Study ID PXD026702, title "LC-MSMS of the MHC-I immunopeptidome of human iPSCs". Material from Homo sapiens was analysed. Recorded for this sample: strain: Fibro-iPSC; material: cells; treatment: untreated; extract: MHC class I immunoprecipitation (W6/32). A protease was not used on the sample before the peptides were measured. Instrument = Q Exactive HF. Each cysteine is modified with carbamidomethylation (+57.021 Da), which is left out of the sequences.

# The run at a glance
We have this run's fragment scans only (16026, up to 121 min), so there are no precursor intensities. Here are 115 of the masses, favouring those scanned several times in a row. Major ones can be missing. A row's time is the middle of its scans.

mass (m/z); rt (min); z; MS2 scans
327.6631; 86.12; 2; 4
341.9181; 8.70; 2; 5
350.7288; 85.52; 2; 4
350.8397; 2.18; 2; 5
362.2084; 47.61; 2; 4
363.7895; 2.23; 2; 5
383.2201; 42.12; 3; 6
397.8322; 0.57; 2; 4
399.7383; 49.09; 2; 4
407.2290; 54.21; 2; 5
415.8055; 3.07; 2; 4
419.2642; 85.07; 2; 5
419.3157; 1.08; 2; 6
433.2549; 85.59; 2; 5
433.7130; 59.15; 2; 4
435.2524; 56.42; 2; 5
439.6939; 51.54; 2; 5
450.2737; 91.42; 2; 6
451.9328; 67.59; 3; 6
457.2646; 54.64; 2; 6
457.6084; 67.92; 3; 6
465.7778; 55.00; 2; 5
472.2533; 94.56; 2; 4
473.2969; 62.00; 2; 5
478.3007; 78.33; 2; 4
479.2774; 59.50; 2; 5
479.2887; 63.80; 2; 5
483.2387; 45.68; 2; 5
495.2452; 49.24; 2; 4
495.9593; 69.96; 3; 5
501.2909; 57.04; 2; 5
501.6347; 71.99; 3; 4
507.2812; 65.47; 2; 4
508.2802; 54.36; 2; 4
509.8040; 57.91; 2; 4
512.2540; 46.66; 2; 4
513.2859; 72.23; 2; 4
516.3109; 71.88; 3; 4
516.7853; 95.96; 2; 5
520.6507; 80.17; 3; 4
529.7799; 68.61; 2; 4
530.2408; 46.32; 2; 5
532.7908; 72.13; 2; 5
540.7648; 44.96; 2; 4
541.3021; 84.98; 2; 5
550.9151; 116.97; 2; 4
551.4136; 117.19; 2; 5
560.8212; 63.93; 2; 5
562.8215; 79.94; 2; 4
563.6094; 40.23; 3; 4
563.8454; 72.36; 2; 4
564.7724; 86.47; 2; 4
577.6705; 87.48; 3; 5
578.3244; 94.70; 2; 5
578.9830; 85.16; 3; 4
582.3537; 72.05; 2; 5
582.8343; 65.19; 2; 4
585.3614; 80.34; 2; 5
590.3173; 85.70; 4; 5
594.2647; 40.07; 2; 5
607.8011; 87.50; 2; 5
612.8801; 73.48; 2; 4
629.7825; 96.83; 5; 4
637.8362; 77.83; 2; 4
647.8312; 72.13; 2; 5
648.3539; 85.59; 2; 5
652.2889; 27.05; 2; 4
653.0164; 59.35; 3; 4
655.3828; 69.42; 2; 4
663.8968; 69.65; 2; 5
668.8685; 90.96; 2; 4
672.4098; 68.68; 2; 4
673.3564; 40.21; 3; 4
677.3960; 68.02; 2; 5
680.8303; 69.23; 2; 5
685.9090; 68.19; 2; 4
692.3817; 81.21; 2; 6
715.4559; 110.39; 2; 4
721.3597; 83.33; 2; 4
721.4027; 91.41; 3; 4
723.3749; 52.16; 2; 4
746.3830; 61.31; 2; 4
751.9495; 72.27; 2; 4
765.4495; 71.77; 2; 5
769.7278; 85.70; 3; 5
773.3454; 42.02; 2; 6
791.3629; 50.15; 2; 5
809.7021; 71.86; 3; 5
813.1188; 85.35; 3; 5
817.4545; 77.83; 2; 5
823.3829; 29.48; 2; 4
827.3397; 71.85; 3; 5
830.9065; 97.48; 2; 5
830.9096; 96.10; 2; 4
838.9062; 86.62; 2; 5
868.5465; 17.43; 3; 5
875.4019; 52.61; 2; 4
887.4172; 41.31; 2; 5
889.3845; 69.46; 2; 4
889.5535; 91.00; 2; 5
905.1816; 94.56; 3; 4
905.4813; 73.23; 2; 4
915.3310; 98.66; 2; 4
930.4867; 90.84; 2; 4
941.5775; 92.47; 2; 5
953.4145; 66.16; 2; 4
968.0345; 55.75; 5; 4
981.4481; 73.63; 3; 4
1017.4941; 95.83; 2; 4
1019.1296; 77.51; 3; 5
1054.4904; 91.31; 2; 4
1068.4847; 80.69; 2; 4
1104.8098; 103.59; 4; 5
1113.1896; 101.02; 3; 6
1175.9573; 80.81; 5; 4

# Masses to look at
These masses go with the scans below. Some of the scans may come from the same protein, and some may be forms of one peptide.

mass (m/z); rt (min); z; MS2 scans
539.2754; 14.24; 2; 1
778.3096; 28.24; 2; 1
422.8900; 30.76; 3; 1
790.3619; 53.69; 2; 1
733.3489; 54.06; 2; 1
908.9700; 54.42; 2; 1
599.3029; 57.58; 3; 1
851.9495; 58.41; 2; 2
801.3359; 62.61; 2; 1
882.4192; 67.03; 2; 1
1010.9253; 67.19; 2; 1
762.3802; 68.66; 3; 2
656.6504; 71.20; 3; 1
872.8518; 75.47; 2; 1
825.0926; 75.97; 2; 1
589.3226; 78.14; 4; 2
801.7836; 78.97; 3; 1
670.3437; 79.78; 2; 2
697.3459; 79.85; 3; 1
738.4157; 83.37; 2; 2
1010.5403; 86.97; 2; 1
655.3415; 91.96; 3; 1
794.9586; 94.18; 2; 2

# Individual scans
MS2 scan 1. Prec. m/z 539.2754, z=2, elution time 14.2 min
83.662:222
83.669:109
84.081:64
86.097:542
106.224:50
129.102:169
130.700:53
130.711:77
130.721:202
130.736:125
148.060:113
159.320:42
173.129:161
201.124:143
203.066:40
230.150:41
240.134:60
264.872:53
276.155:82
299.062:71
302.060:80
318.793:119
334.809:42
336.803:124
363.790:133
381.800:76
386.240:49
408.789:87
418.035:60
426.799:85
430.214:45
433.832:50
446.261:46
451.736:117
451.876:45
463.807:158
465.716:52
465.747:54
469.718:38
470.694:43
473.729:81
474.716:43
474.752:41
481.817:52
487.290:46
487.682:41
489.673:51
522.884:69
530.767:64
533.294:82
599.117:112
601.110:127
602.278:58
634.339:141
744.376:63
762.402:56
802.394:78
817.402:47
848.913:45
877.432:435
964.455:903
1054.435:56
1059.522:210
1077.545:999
Best candidate: LSDQTKEKE, secure, 99%
Protein: Single-stranded DNA-binding protein, mitochondrial (SSBP1, Q04837)
Matched peaks:
1077.545,precursor
964.455,y8
86.097,imm(L/I)
877.432,y7
173.129,a2
201.124,b2
634.339,y5
148.060,y1
533.294,y4
276.155,y2
473.729,y8-H2O++
802.394,b7
530.767,precursor-NH3++
84.081,imm(K-NH3)
762.402,y6
465.747,b8++
386.240,internal KEK
487.290,internal TKEK
430.214,y7-H2O++

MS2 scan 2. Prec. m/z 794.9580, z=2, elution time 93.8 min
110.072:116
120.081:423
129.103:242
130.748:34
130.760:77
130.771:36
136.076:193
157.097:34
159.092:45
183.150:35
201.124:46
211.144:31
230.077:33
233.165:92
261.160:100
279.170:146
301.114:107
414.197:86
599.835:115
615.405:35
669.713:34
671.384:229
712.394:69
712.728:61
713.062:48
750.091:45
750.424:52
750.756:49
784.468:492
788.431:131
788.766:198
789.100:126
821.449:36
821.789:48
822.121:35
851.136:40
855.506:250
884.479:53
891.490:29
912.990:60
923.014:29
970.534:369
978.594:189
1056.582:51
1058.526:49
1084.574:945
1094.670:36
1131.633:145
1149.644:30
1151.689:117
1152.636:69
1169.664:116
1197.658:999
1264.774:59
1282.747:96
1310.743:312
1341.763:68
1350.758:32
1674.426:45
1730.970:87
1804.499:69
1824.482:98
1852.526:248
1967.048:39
Best candidate: RQATTIIADNIIFL, secure, 99%
Protein: Single-stranded DNA-binding protein, mitochondrial (SSBP1, Q04837)
Matched peaks:
1197.658,b11
1084.574,b10
784.468,b7
120.081,imm(F)
970.534,b9
1310.743,b12
855.506,b8
671.384,b6
279.170,y2
1169.664,a11
301.114,internal ADN
261.160,y2-H2O
1282.747,a12
414.197,internal IADN
1056.582,a10
230.077,internal DN

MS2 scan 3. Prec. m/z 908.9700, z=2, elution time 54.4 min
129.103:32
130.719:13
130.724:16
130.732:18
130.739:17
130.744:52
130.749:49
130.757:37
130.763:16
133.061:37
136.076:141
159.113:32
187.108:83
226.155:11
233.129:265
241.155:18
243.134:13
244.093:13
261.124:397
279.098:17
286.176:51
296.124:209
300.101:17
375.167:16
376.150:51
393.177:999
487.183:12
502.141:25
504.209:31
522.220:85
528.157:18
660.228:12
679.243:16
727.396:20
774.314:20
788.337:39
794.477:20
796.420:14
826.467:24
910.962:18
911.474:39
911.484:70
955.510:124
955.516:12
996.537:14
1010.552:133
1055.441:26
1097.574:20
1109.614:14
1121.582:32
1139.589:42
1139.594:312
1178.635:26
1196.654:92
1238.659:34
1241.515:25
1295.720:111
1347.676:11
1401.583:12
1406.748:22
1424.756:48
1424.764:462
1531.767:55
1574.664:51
Best candidate: SVVPSPKVSDTVVEPYN, secure, 99%
Protein: Tubulin beta chain (TUBB, P07437) (or a close relative)
Matched peaks:
393.177,y3
1424.764,b14
261.124,internal PY
233.129,internal PY-CO
296.124,y2
136.076,imm(Y)
1295.720,b13
1196.654,b12
522.220,y4
187.108,b2
1531.767,y14
286.176,b3
376.150,y3-NH3
133.061,y1
159.113,a2
504.209,y4-H2O
1178.635,b12-H2O
1406.748,b14-H2O
794.477,b8
1097.574,b11
279.098,y2-NH3
375.167,y3-H2O
996.537,b10
1347.676,y12
226.155,internal PK

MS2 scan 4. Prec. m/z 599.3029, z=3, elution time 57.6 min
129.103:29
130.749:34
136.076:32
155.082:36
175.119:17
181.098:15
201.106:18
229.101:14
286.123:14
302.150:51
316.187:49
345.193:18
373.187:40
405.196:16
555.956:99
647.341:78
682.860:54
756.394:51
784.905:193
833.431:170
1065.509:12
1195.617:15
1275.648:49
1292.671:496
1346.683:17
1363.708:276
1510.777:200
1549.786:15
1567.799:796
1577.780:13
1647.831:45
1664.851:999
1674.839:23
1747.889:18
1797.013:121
Best candidate: MPGFAPLTSRGSQQYR, probable, 90%
Protein: Tubulin beta chain (TUBB, P07437) (or a close relative)
Matched peaks:
1664.851,y15
1567.799,y14
1292.671,y11
1363.708,y12
1510.777,y13
302.150,internal PGF
1275.648,y11-NH3
1647.831,y15-NH3
373.187,internal PGFA
155.082,internal PG
136.076,imm(Y)
201.106,a2
1346.683,y12-NH3
175.119,y1
1195.617,y10
1549.786,y14-H2O
286.123,b3
229.101,b2
1065.509,y9-NH3

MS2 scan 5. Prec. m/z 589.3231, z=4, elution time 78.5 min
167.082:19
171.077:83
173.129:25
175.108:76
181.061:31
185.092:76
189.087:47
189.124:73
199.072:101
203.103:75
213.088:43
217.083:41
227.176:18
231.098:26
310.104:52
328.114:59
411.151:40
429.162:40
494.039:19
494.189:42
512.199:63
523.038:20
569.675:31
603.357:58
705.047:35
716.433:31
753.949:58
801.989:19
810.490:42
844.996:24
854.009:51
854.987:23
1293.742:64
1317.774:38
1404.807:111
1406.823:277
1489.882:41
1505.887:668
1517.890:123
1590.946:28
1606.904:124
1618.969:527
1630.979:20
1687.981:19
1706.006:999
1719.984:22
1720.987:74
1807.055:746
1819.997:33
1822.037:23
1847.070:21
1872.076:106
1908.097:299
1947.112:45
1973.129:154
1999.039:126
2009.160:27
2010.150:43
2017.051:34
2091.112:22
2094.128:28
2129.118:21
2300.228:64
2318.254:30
Best candidate: ESETTTSLVLERSLNRVHLLG, secure, 99%
Protein: Single-stranded DNA-binding protein, mitochondrial (SSBP1, Q04837)
Matched peaks:
1706.006,y15
1807.055,y16
1505.887,y13
1618.969,y14
1908.097,y17
1406.823,y12
199.072,b2-H2O
185.092,internal TT-H2O
175.108,internal TT-CO
203.103,internal TT
189.124,y2
1293.742,y11
328.114,b3-H2O
189.087,a2
2010.150,y18 isotope
213.088,internal ET-H2O
217.083,b2
429.162,b4-H2O
2009.160,y18
231.098,internal ET
844.996,y15-NH3++
1687.981,y15-H2O
227.176,internal LL

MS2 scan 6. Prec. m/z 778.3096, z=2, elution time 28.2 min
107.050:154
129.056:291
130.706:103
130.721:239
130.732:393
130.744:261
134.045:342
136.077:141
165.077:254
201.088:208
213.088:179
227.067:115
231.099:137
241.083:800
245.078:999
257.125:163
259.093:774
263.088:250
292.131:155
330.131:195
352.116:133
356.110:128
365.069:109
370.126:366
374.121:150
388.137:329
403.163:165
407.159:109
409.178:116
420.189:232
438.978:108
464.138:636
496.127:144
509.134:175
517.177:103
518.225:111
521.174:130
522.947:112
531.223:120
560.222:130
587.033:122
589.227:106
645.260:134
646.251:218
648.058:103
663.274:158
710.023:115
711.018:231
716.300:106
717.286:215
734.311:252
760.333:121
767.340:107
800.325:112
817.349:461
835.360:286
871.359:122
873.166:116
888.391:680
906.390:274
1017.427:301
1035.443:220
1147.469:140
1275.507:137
Best candidate: QQYQDATAEEEED, probable, 90%
Protein: Tubulin beta chain (TUBB, P07437) (or a close relative)
Matched peaks:
245.078,y2-H2O
241.083,internal EE-H2O
259.093,internal EE
888.391,b8-H2O
817.349,b7-H2O
370.126,internal EEE-H2O
134.045,y1
388.137,internal EEE
1017.427,b9-H2O
835.360,b7
906.390,b8
734.311,b6
263.088,y2
420.189,b3
1035.443,b9
646.251,b5-NH3
717.286,b6-NH3
201.088,internal AE
330.131,internal AEE
403.163,b3-NH3
257.125,b2
663.274,b5
292.131,internal QY
374.121,y3-H2O
136.077,imm(Y)
1275.507,b11-H2O
231.099,internal EE-CO
645.260,b5-H2O
521.174,y4
531.223,b4-NH3
407.159,internal YQD
716.300,b6-H2O
517.177,internal EEEE

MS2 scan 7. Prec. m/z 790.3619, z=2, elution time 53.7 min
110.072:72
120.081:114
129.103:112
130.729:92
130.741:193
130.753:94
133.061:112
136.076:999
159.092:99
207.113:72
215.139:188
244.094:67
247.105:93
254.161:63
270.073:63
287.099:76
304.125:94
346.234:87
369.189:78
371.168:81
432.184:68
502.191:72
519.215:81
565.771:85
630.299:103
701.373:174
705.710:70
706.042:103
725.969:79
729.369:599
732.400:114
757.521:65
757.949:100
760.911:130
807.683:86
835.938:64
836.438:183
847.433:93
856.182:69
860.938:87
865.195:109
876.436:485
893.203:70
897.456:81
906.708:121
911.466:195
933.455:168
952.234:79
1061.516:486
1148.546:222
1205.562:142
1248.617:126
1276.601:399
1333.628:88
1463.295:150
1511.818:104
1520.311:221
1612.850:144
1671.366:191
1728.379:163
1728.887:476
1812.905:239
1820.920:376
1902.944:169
Best candidate: RPDNFVFGQSGAGNN, probable, 90%
Protein: Tubulin beta chain (TUBB, P07437) (or a close relative)
Matched peaks:
729.369,b6
1061.516,b9
876.436,b7
1276.601,b12
1148.546,b10
701.373,a6
933.455,b8
1205.562,b11
1248.617,a12
120.081,imm(F)
133.061,y1
630.299,b5
304.125,y3
247.105,y2
1333.628,b13
565.771,b10-H2O++
519.215,y6
369.189,b3
287.099,y3-NH3
502.191,y6-NH3
432.184,y5
254.161,b2

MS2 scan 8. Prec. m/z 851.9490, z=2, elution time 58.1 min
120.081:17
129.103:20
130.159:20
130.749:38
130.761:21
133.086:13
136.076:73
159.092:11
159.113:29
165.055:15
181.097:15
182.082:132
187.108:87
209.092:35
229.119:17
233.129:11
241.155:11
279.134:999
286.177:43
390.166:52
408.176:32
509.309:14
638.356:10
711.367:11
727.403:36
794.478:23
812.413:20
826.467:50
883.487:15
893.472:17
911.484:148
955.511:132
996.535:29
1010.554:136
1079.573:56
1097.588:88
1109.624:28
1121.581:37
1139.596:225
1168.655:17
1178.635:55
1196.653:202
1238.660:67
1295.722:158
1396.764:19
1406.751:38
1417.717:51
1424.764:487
Compared with scan 3, the neutral mass is about 114.04 Da lighter. Recurring here: scan 3's b2, b3, b8, b10, b11, b12, b13 and b14. Moved by the same mass: scan 3's y2 to 182.082 (y1 here), y3 to 279.134 (y2 here), y4 to 408.176 (y3 here), y14 to 1417.717 (y13 here).
Best candidate: SVVPSPKVSDTVVEPY, secure, 99%
Protein: Tubulin beta chain (TUBB, P07437) (or a close relative)
Matched peaks:
279.134,y2
1424.764,b14
1196.653,b12
1295.722,b13
182.082,y1
1097.588,b11
187.108,b2
136.076,imm(Y)
1079.573,b11-H2O
1178.635,b12-H2O
390.166,y3-H2O
1417.717,y13
286.177,b3
1406.751,b14-H2O
408.176,y3
996.535,b10
159.113,a2
794.478,b8
1396.764,a14
229.119,internal VE
1168.655,a12
509.309,internal PSPKV

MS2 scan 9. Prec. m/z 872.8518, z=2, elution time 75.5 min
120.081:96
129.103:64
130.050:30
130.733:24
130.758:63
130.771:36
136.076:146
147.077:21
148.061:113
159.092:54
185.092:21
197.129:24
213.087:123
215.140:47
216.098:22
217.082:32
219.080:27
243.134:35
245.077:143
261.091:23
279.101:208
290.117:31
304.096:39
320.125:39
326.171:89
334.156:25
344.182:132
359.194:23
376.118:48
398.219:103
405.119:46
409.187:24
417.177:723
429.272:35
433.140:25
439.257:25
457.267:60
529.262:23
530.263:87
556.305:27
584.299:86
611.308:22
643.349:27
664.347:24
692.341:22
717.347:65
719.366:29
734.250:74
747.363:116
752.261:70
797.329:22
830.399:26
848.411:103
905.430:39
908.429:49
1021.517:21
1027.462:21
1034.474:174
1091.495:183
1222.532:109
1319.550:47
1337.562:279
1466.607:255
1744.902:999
Best candidate: FLHWYTGEGMDEME, secure, 99%
Protein: Tubulin beta chain (TUBB, P07437) (or a close relative)
Matched peaks:
1337.562,b11
1466.607,b12
279.101,y2
1091.495,b9
1034.474,b8
136.076,imm(Y)
747.363,b5
148.061,y1
1222.532,b10
398.219,b3
848.411,b6
120.081,imm(F)
584.299,b4
159.092,imm(W)
376.118,internal MDE
1319.550,b11-H2O
905.430,b7
304.096,internal GMD
130.050,y1-H2O
719.366,a5
556.305,a4
830.399,b6-H2O
433.140,internal EGMD
261.091,y2-H2O

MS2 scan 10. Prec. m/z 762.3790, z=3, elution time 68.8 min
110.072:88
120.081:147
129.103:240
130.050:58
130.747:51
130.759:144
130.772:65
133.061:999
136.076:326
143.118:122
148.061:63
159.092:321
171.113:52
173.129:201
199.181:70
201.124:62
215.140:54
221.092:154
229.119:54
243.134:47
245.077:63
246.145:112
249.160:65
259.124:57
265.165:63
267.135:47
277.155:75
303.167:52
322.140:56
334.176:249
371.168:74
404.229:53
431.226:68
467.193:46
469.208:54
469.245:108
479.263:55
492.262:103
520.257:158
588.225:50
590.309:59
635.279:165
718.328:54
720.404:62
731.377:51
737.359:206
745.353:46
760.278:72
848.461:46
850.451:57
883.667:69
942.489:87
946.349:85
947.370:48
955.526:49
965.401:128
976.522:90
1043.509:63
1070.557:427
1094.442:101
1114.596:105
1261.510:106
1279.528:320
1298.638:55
Best candidate: EIVHIQAGQCGNQIGAKFWE, uncertain, 45%; or EIVHLQAGQCGNQIGAKFWE, uncertain, 45%
The I/L forms fit the peaks equally well.
Protein: Tubulin beta chain (TUBB, P07437) (or a close relative)
Matched peaks (first sequence):
159.092,imm(W)
737.359,y6
120.081,imm(F)
976.522,b9
110.072,imm(H)
148.061,y1
720.404,b6
130.050,y1-H2O
850.451,y7
479.263,b4
215.140,a2
243.134,b2
848.461,b8
Another precursor seems to contribute: YGLWDTNDEQGLN [z=2] - y1 133.061, b2 221.092, y2 246.145, y3 303.167, b3 334.176, y4 431.226, b4 520.257, b5 635.279, b8 965.401, b9 1094.442, b11 1279.528

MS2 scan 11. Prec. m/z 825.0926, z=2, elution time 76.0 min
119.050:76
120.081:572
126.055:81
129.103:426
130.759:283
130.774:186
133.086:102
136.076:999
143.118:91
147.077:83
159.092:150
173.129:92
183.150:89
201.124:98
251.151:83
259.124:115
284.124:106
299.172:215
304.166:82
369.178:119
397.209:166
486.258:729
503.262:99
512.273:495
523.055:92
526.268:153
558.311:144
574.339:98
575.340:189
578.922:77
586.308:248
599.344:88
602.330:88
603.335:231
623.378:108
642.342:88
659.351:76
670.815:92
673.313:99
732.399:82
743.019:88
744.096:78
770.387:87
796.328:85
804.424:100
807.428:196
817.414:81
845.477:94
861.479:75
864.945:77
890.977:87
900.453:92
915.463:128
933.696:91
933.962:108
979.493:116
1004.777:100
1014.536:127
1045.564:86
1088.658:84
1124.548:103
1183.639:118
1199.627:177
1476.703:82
Best candidate: not identified

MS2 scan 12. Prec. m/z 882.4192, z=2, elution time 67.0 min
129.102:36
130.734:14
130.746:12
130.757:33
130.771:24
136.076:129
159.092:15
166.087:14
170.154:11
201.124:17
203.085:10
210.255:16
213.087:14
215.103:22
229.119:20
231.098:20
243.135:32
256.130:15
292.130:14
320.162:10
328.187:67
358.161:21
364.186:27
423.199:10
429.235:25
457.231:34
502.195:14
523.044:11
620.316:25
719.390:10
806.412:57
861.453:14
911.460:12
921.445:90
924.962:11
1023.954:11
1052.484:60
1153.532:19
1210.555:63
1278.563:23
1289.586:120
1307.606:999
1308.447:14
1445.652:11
Best candidate: VDLEPGTMDSVRSGPFG, secure, 99%
Protein: Tubulin beta chain (TUBB, P07437) (or a close relative)
Matched peaks:
1307.606,y13
1289.586,y13-H2O
921.445,y9
328.187,b3
1210.555,y12
1052.484,y10
806.412,y8
457.231,b4
243.135,internal LE
620.316,y6
429.235,a4
215.103,b2
358.161,internal DLE
229.119,internal DL
1153.532,y11
201.124,internal DL-CO
256.130,internal PGT
502.195,internal PGTMD
320.162,y3
719.390,y7

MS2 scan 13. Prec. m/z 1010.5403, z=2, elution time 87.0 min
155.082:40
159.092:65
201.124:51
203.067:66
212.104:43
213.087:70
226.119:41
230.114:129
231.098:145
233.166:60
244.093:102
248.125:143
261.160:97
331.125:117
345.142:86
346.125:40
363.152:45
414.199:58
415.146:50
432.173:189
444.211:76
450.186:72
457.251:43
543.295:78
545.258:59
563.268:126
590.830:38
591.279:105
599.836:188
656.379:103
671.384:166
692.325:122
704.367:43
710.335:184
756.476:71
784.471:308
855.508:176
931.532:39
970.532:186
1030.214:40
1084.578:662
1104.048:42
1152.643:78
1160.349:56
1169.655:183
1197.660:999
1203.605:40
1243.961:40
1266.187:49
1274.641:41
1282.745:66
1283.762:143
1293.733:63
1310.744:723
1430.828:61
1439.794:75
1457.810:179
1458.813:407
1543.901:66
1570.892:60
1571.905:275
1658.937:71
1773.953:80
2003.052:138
Compared with scan 2, this peptide measures about 431.16 Da heavier. Shared peaks include that scan's b6, b7, b8, b9, b10, b11 and b12. Shifted by that mass: that scan's y2 to 710.335 (y6 here).
Best candidate: RQATTIIADNIIFLSDQT, secure, 99%
Protein: Single-stranded DNA-binding protein, mitochondrial (SSBP1, Q04837)
Matched peaks:
1197.660,b11
1310.744,b12
1084.578,b10
784.471,b7
432.173,y4-H2O
970.532,b9
710.335,y6
1457.810,b13
855.508,b8
671.384,b6
231.098,y2-NH3
248.125,y2
230.114,y2-H2O
563.268,y5
692.325,y6-H2O
331.125,internal SDQ
244.093,internal DQ
261.160,internal IF
345.142,y3-H2O
444.211,internal LSDQ
1439.794,b13-H2O
450.186,y4
756.476,a7
203.067,internal SD
1282.745,a12
233.166,internal IF-CO
1570.892,b14
545.258,y5-H2O
414.199,internal IADN
201.124,internal LS
363.152,y3
457.251,b4
346.125,y3-NH3

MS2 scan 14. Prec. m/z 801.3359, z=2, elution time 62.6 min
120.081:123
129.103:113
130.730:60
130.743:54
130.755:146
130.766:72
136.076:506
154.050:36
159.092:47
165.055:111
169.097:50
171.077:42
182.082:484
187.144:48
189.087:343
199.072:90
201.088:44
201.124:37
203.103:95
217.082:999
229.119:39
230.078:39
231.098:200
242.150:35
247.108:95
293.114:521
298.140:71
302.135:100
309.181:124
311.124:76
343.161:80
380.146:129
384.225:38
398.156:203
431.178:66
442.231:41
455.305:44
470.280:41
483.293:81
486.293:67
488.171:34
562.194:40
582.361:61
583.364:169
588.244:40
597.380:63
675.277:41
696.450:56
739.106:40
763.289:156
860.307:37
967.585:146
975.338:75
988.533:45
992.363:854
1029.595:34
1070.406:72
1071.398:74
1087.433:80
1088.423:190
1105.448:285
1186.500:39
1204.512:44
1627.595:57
Best candidate: TEAESNMNDLVSEY, secure, 99%
Protein: Tubulin beta chain (TUBB, P07437) (or a close relative)
Matched peaks:
217.082,internal ES
992.363,b9
293.114,y2-H2O
136.076,imm(Y)
182.082,y1
189.087,internal ES-CO
1105.448,b10
398.156,y3
231.098,b2
1088.423,b10-NH3
763.289,b7
380.146,y3-H2O
302.135,b3
203.103,a2
199.072,internal ES-H2O
343.161,internal NDL
1087.433,b10-H2O
311.124,y2
975.338,b9-NH3
431.178,b4
1204.512,b11
201.088,internal EA
442.231,internal NDLV
229.119,internal DL
230.078,internal ND
1186.500,b11-H2O
860.307,b8-NH3
201.124,internal DL-CO

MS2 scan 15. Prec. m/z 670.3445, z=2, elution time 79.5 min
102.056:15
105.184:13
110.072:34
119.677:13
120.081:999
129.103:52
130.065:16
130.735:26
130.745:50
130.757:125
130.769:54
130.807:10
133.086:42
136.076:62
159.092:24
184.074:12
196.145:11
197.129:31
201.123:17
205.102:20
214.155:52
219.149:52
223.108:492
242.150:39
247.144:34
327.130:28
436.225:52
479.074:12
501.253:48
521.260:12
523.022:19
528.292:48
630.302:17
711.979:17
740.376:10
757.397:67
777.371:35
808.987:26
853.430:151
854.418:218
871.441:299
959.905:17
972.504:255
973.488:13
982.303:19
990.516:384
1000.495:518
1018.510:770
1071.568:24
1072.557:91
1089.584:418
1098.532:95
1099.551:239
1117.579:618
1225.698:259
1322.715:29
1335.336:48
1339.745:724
Best candidate: QIFRPDNFVFG, secure, 99%
Protein: Tubulin beta chain (TUBB, P07437) (or a close relative)
Matched peaks:
120.081,imm(F)
1018.510,b8
1117.579,b9
1000.495,b8-H2O
223.108,y2
1089.584,a9
990.516,a8
871.441,b7
854.418,b7-NH3
853.430,b7-H2O
1098.532,y9
757.397,b6
214.155,a2
219.149,internal FV-CO
436.225,b7++
528.292,b4-NH3
242.150,b2
247.144,internal FV
327.130,internal PDN
740.376,b6-NH3

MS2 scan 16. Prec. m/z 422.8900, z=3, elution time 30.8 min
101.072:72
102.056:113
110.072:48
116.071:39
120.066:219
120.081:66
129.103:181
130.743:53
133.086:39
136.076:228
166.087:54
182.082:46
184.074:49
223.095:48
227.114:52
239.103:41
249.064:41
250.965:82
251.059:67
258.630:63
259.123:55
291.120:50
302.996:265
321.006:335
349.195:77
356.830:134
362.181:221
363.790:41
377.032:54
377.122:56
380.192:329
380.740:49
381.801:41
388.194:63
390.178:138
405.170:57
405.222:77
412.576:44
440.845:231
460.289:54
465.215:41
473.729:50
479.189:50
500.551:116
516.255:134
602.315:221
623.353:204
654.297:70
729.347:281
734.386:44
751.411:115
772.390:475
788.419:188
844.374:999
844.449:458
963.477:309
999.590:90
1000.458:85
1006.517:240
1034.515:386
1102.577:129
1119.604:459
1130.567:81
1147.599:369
Best candidate: SRGSQQYRALT, secure, 99%
Protein: Tubulin beta chain (TUBB, P07437) (or a close relative)
Matched peaks:
1119.604,a10
1034.515,b9
1147.599,b10
963.477,b8
1006.517,a9
136.076,imm(Y)
120.066,y1
623.353,y5
516.255,b5
751.411,y6
102.056,y1-H2O
1130.567,b10-NH3
101.072,imm(Q)
388.194,b4
258.630,b5++
460.289,y4
227.114,b2-NH3
473.729,b8-NH3++
734.386,y6-NH3

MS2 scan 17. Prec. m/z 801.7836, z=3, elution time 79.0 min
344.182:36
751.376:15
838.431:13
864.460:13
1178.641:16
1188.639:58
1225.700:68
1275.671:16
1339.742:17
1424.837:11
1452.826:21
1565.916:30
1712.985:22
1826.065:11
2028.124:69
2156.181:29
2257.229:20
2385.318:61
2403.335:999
Best candidate: VRRQATTIIADNIIFLSDQTK, probable, 90%
Protein: Single-stranded DNA-binding protein, mitochondrial (SSBP1, Q04837)
Matched peaks:
2403.335,precursor
2028.124,b18
1225.700,b11
1565.916,b14
2156.181,b19
1712.985,b15
1452.826,b13
2257.229,b20
1339.742,b12
1178.641,y10
838.431,y7
1424.837,a13
1826.065,b16

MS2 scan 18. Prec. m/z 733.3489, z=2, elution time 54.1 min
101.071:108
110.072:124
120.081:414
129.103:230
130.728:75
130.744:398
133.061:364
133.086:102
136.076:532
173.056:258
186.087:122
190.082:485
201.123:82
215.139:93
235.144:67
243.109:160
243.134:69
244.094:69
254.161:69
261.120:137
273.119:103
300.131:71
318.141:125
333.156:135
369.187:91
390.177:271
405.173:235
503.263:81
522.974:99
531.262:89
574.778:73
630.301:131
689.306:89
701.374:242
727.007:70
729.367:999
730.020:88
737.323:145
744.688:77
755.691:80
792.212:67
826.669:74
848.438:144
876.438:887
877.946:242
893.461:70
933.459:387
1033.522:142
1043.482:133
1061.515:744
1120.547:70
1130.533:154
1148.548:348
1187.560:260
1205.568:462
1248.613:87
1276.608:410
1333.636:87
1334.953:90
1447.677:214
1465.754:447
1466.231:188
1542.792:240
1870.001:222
Relative to scan 7, this peptide measures about 114.03 Da lighter. Shared peaks include that scan's b7, b8, b9, b10, b11, b12, b13 and y1.
Best candidate: RPDNFVFGQSGAGN, probable, 90%
Protein: Tubulin beta chain (TUBB, P07437) (or a close relative)
Matched peaks:
729.367,b6
876.438,b7
1061.515,b9
190.082,y2
1205.568,b11
120.081,imm(F)
1276.608,b12
933.459,b8
133.061,y1
1148.548,b10
1187.560,b11-H2O
173.056,y2-NH3
701.374,a6
405.173,y5
243.109,y3-H2O
1130.533,b10-H2O
737.323,y8
848.438,a7
1033.522,a9
261.120,y3
333.156,internal FGQ
630.301,b5
318.141,y4
186.087,internal GQ
101.071,imm(Q)
273.119,internal GQS
369.187,b3
531.262,b9++
1248.613,a12
1333.636,b13
574.778,b10++
300.131,y4-H2O
1120.547,a10
244.094,y3-NH3
254.161,b2

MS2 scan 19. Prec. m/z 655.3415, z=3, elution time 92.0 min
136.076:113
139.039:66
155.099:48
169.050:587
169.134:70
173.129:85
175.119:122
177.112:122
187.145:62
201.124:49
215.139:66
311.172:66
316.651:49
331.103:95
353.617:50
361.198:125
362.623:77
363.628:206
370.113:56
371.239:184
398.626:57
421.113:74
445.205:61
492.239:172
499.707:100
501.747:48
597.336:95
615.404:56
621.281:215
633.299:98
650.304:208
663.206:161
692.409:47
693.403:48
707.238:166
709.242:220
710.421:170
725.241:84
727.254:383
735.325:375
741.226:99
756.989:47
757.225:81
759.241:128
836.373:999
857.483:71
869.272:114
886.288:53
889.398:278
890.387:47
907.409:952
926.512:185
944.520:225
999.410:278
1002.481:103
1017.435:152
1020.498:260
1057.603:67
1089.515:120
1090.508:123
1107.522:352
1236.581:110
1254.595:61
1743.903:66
Best candidate: GKNPVTIFSLATNEMWR, secure, 99%
Protein: Single-stranded DNA-binding protein, mitochondrial (SSBP1, Q04837)
Matched peaks:
836.373,y6
907.409,y7
735.325,y5
1107.522,y9
889.398,y7-H2O
1020.498,y8
944.520,b9
621.281,y4
926.512,b9-H2O
492.239,y3
710.421,b7
361.198,y2
1090.508,y9-NH3
175.119,y1
1089.515,y9-H2O
1236.581,y10-H2O
1002.481,y8-H2O
597.336,b6
173.129,internal VT-CO
857.483,b8
1057.603,b10
215.139,internal TI
311.172,internal NPV
187.145,internal TI-CO
445.205,y7-H2O++
1254.595,y10
201.124,internal VT
501.747,y8-H2O++
890.387,y7-NH3
692.409,b7-H2O

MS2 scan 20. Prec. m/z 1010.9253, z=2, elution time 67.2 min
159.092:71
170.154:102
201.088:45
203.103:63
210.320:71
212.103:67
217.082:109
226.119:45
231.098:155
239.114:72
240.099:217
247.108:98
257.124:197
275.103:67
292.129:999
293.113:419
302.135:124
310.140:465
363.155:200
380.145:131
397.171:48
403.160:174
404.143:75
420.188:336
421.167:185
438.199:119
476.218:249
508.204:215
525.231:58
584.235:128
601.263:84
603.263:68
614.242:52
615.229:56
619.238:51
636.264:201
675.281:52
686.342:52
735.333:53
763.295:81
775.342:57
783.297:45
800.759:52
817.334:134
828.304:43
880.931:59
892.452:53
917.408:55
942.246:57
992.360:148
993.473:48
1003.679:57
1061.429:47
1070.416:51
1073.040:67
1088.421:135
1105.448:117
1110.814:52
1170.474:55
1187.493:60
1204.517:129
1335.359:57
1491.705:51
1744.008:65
Against scan 14, this peptide measures about 419.18 Da heavier. Recurring here: that scan's b2, b3, b7, b9, b10 and b11. Shifted by that mass: scan 14's y1 to 601.263 (y4 here), y3 to 817.334 (y6 here).
Best candidate: TEAESNMNDLVSEYQQY, secure, 99%
Protein: Tubulin beta chain (TUBB, P07437) (or a close relative)
Matched peaks:
292.129,y2-H2O
310.140,y2
293.113,y2-NH3
420.188,y3-H2O
508.204,internal SEYQ
231.098,b2
992.360,b9
1088.421,b10-NH3
817.334,y6
380.145,internal SEY
1204.517,b11
584.235,y4-NH3
302.135,b3
438.199,y3
1105.448,b10
601.263,y4
763.295,b7
203.103,a2
1187.493,b11-NH3
615.229,b6-NH3
614.242,b6-H2O

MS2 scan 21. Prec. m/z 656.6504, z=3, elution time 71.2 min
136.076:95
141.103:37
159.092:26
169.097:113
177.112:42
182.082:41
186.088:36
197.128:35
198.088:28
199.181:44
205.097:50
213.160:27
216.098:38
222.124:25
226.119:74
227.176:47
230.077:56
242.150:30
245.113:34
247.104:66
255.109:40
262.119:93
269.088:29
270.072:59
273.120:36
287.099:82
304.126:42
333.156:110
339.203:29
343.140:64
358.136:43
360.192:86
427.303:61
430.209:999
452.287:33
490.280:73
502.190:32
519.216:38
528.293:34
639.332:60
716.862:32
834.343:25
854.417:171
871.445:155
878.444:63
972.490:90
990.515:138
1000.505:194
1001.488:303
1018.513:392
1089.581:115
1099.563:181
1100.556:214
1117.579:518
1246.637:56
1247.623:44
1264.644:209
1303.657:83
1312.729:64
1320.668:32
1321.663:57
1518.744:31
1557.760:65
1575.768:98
Against scan 7, the neutral mass is about 388.22 Da heavier. Shared peaks include scan 7's y2, y3 and y6. Shifted by that mass: scan 7's b5 to 1018.513 (b8 here), b6 to 1117.579 (b9 here), b7 to 1264.644 (b10 here), b8 to 1321.663 (b11 here).
Best candidate: QIFRPDNFVFGQSGAGNN, secure, 99%
Protein: Tubulin beta chain (TUBB, P07437) (or a close relative)
Matched peaks:
1117.579,b9
1018.513,b8
1001.488,b8-NH3
1100.556,b9-NH3
1264.644,b10
1000.505,b8-H2O
1099.563,b9-H2O
854.417,b7-NH3
871.445,b7
990.515,a8
1089.581,a9
333.156,internal FGQ
1575.768,b14-H2O
262.119,internal NF
1303.657,b11-H2O
287.099,y3-NH3
247.104,y2
1321.663,b11
1246.637,b10-H2O
230.077,y2-NH3
205.097,internal FG
1247.623,b10-NH3
358.136,y4-NH3
304.126,y3
255.109,internal GQS-H2O
216.098,internal QS
519.216,y6
273.120,internal GQS
186.088,internal GQ
528.293,b4-NH3
716.862,b12-NH3++
502.190,y6-NH3
1518.744,b13-H2O
242.150,b2
198.088,internal QS-H2O
834.343,y9-NH3

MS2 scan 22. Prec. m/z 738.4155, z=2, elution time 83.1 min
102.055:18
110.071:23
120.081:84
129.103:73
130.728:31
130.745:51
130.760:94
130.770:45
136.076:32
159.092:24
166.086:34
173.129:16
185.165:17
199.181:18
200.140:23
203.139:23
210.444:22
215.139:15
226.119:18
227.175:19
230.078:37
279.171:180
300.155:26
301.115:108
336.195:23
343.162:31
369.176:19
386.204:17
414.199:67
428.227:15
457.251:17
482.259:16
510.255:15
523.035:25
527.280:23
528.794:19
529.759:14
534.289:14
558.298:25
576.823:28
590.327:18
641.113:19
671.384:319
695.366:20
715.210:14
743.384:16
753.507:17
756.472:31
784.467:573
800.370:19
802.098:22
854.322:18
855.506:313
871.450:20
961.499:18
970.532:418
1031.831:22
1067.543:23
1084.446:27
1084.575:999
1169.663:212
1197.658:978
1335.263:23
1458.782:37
Relative to scan 2, the neutral mass is about 113.09 Da lighter. Recurring here: scan 2's b6, b7, b8, b9, b10 and b11. Moved by the same mass: scan 2's y2 to 166.086 (y1 here).
Best candidate: RQATTIIADNIIF, secure, 99%
Protein: Single-stranded DNA-binding protein, mitochondrial (SSBP1, Q04837)
Matched peaks:
1084.575,b10
1197.658,b11
784.467,b7
970.532,b9
671.384,b6
855.506,b8
1169.663,a11
279.171,y2
301.115,internal ADN
120.081,imm(F)
414.199,internal IADN
230.078,internal DN
166.086,y1
756.472,a7
343.162,internal DNI
300.155,internal IAD
558.298,b5
1067.543,b10-NH3
336.195,b6++
227.175,internal II
199.181,internal II-CO
590.327,b11-H2O++
457.251,b4
215.139,internal TI

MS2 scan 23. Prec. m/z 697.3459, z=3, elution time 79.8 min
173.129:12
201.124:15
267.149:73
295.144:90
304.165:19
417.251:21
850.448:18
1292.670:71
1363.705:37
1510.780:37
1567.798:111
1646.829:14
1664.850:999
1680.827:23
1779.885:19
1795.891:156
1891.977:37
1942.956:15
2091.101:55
Against scan 4, this peptide measures about 294.13 Da heavier. The peaks in common include that scan's y11, y12, y13, y14 and y15.
Best candidate: FFMPGFAPLTSRGSQQYR, probable, 90%
Protein: Tubulin beta chain (TUBB, P07437) (or a close relative)
Matched peaks:
1664.850,y15
1795.891,y16
1567.798,y14
295.144,b2
267.149,a2
1292.670,y11
1363.705,y12
1510.780,y13
1942.956,y17
1646.829,y15-H2O

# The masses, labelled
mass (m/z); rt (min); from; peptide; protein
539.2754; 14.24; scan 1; LSDQTKEKE; SSBP1
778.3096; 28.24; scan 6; QQYQDATAEEEED; TUBB (or a close relative)
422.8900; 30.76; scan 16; SRGSQQYRALT; TUBB (or a close relative)
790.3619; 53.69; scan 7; RPDNFVFGQSGAGNN; TUBB (or a close relative)
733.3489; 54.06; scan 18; RPDNFVFGQSGAGN; TUBB (or a close relative)
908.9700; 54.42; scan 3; SVVPSPKVSDTVVEPYN; TUBB (or a close relative)
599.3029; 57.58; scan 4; MPGFAPLTSRGSQQYR; TUBB (or a close relative)
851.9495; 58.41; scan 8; SVVPSPKVSDTVVEPY; TUBB (or a close relative)
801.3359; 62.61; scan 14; TEAESNMNDLVSEY; TUBB (or a close relative)
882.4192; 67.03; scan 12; VDLEPGTMDSVRSGPFG; TUBB (or a close relative)
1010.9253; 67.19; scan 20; TEAESNMNDLVSEYQQY; TUBB (or a close relative)
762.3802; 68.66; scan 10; EIVHIQAGQCGNQIGAKFWE (I or L uncertain); TUBB (or a close relative)
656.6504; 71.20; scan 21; QIFRPDNFVFGQSGAGNN; TUBB (or a close relative)
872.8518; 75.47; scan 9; FLHWYTGEGMDEME; TUBB (or a close relative)
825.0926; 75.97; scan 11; unknown; -
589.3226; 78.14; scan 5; ESETTTSLVLERSLNRVHLLG; SSBP1
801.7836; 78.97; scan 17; VRRQATTIIADNIIFLSDQTK; SSBP1
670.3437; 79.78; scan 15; QIFRPDNFVFG; TUBB (or a close relative)
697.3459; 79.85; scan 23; FFMPGFAPLTSRGSQQYR; TUBB (or a close relative)
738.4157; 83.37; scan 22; RQATTIIADNIIF; SSBP1
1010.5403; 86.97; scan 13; RQATTIIADNIIFLSDQT; SSBP1
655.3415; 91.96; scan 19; GKNPVTIFSLATNEMWR; SSBP1
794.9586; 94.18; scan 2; RQATTIIADNIIFL; SSBP1

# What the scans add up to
- Scans 1, 2, 5, 13, 17, 19 and 22: 7 peptides of Single-stranded DNA-binding protein, mitochondrial (SSBP1, Q04837). These scans cover residues 17-37, 50-66 and 125-148 of its 148 residues.
- Scans 3, 4, 6, 7, 8, 9, 10, 12, 14, 15, 16, 18, 20, 21 and 23: 15 peptides of Tubulin beta chain (TUBB, P07437). These scans cover residues 3-22, 66-100, 168-184, 265-285, 394-407 and 409-435 of its 444 residues. Each could also come from a close relative.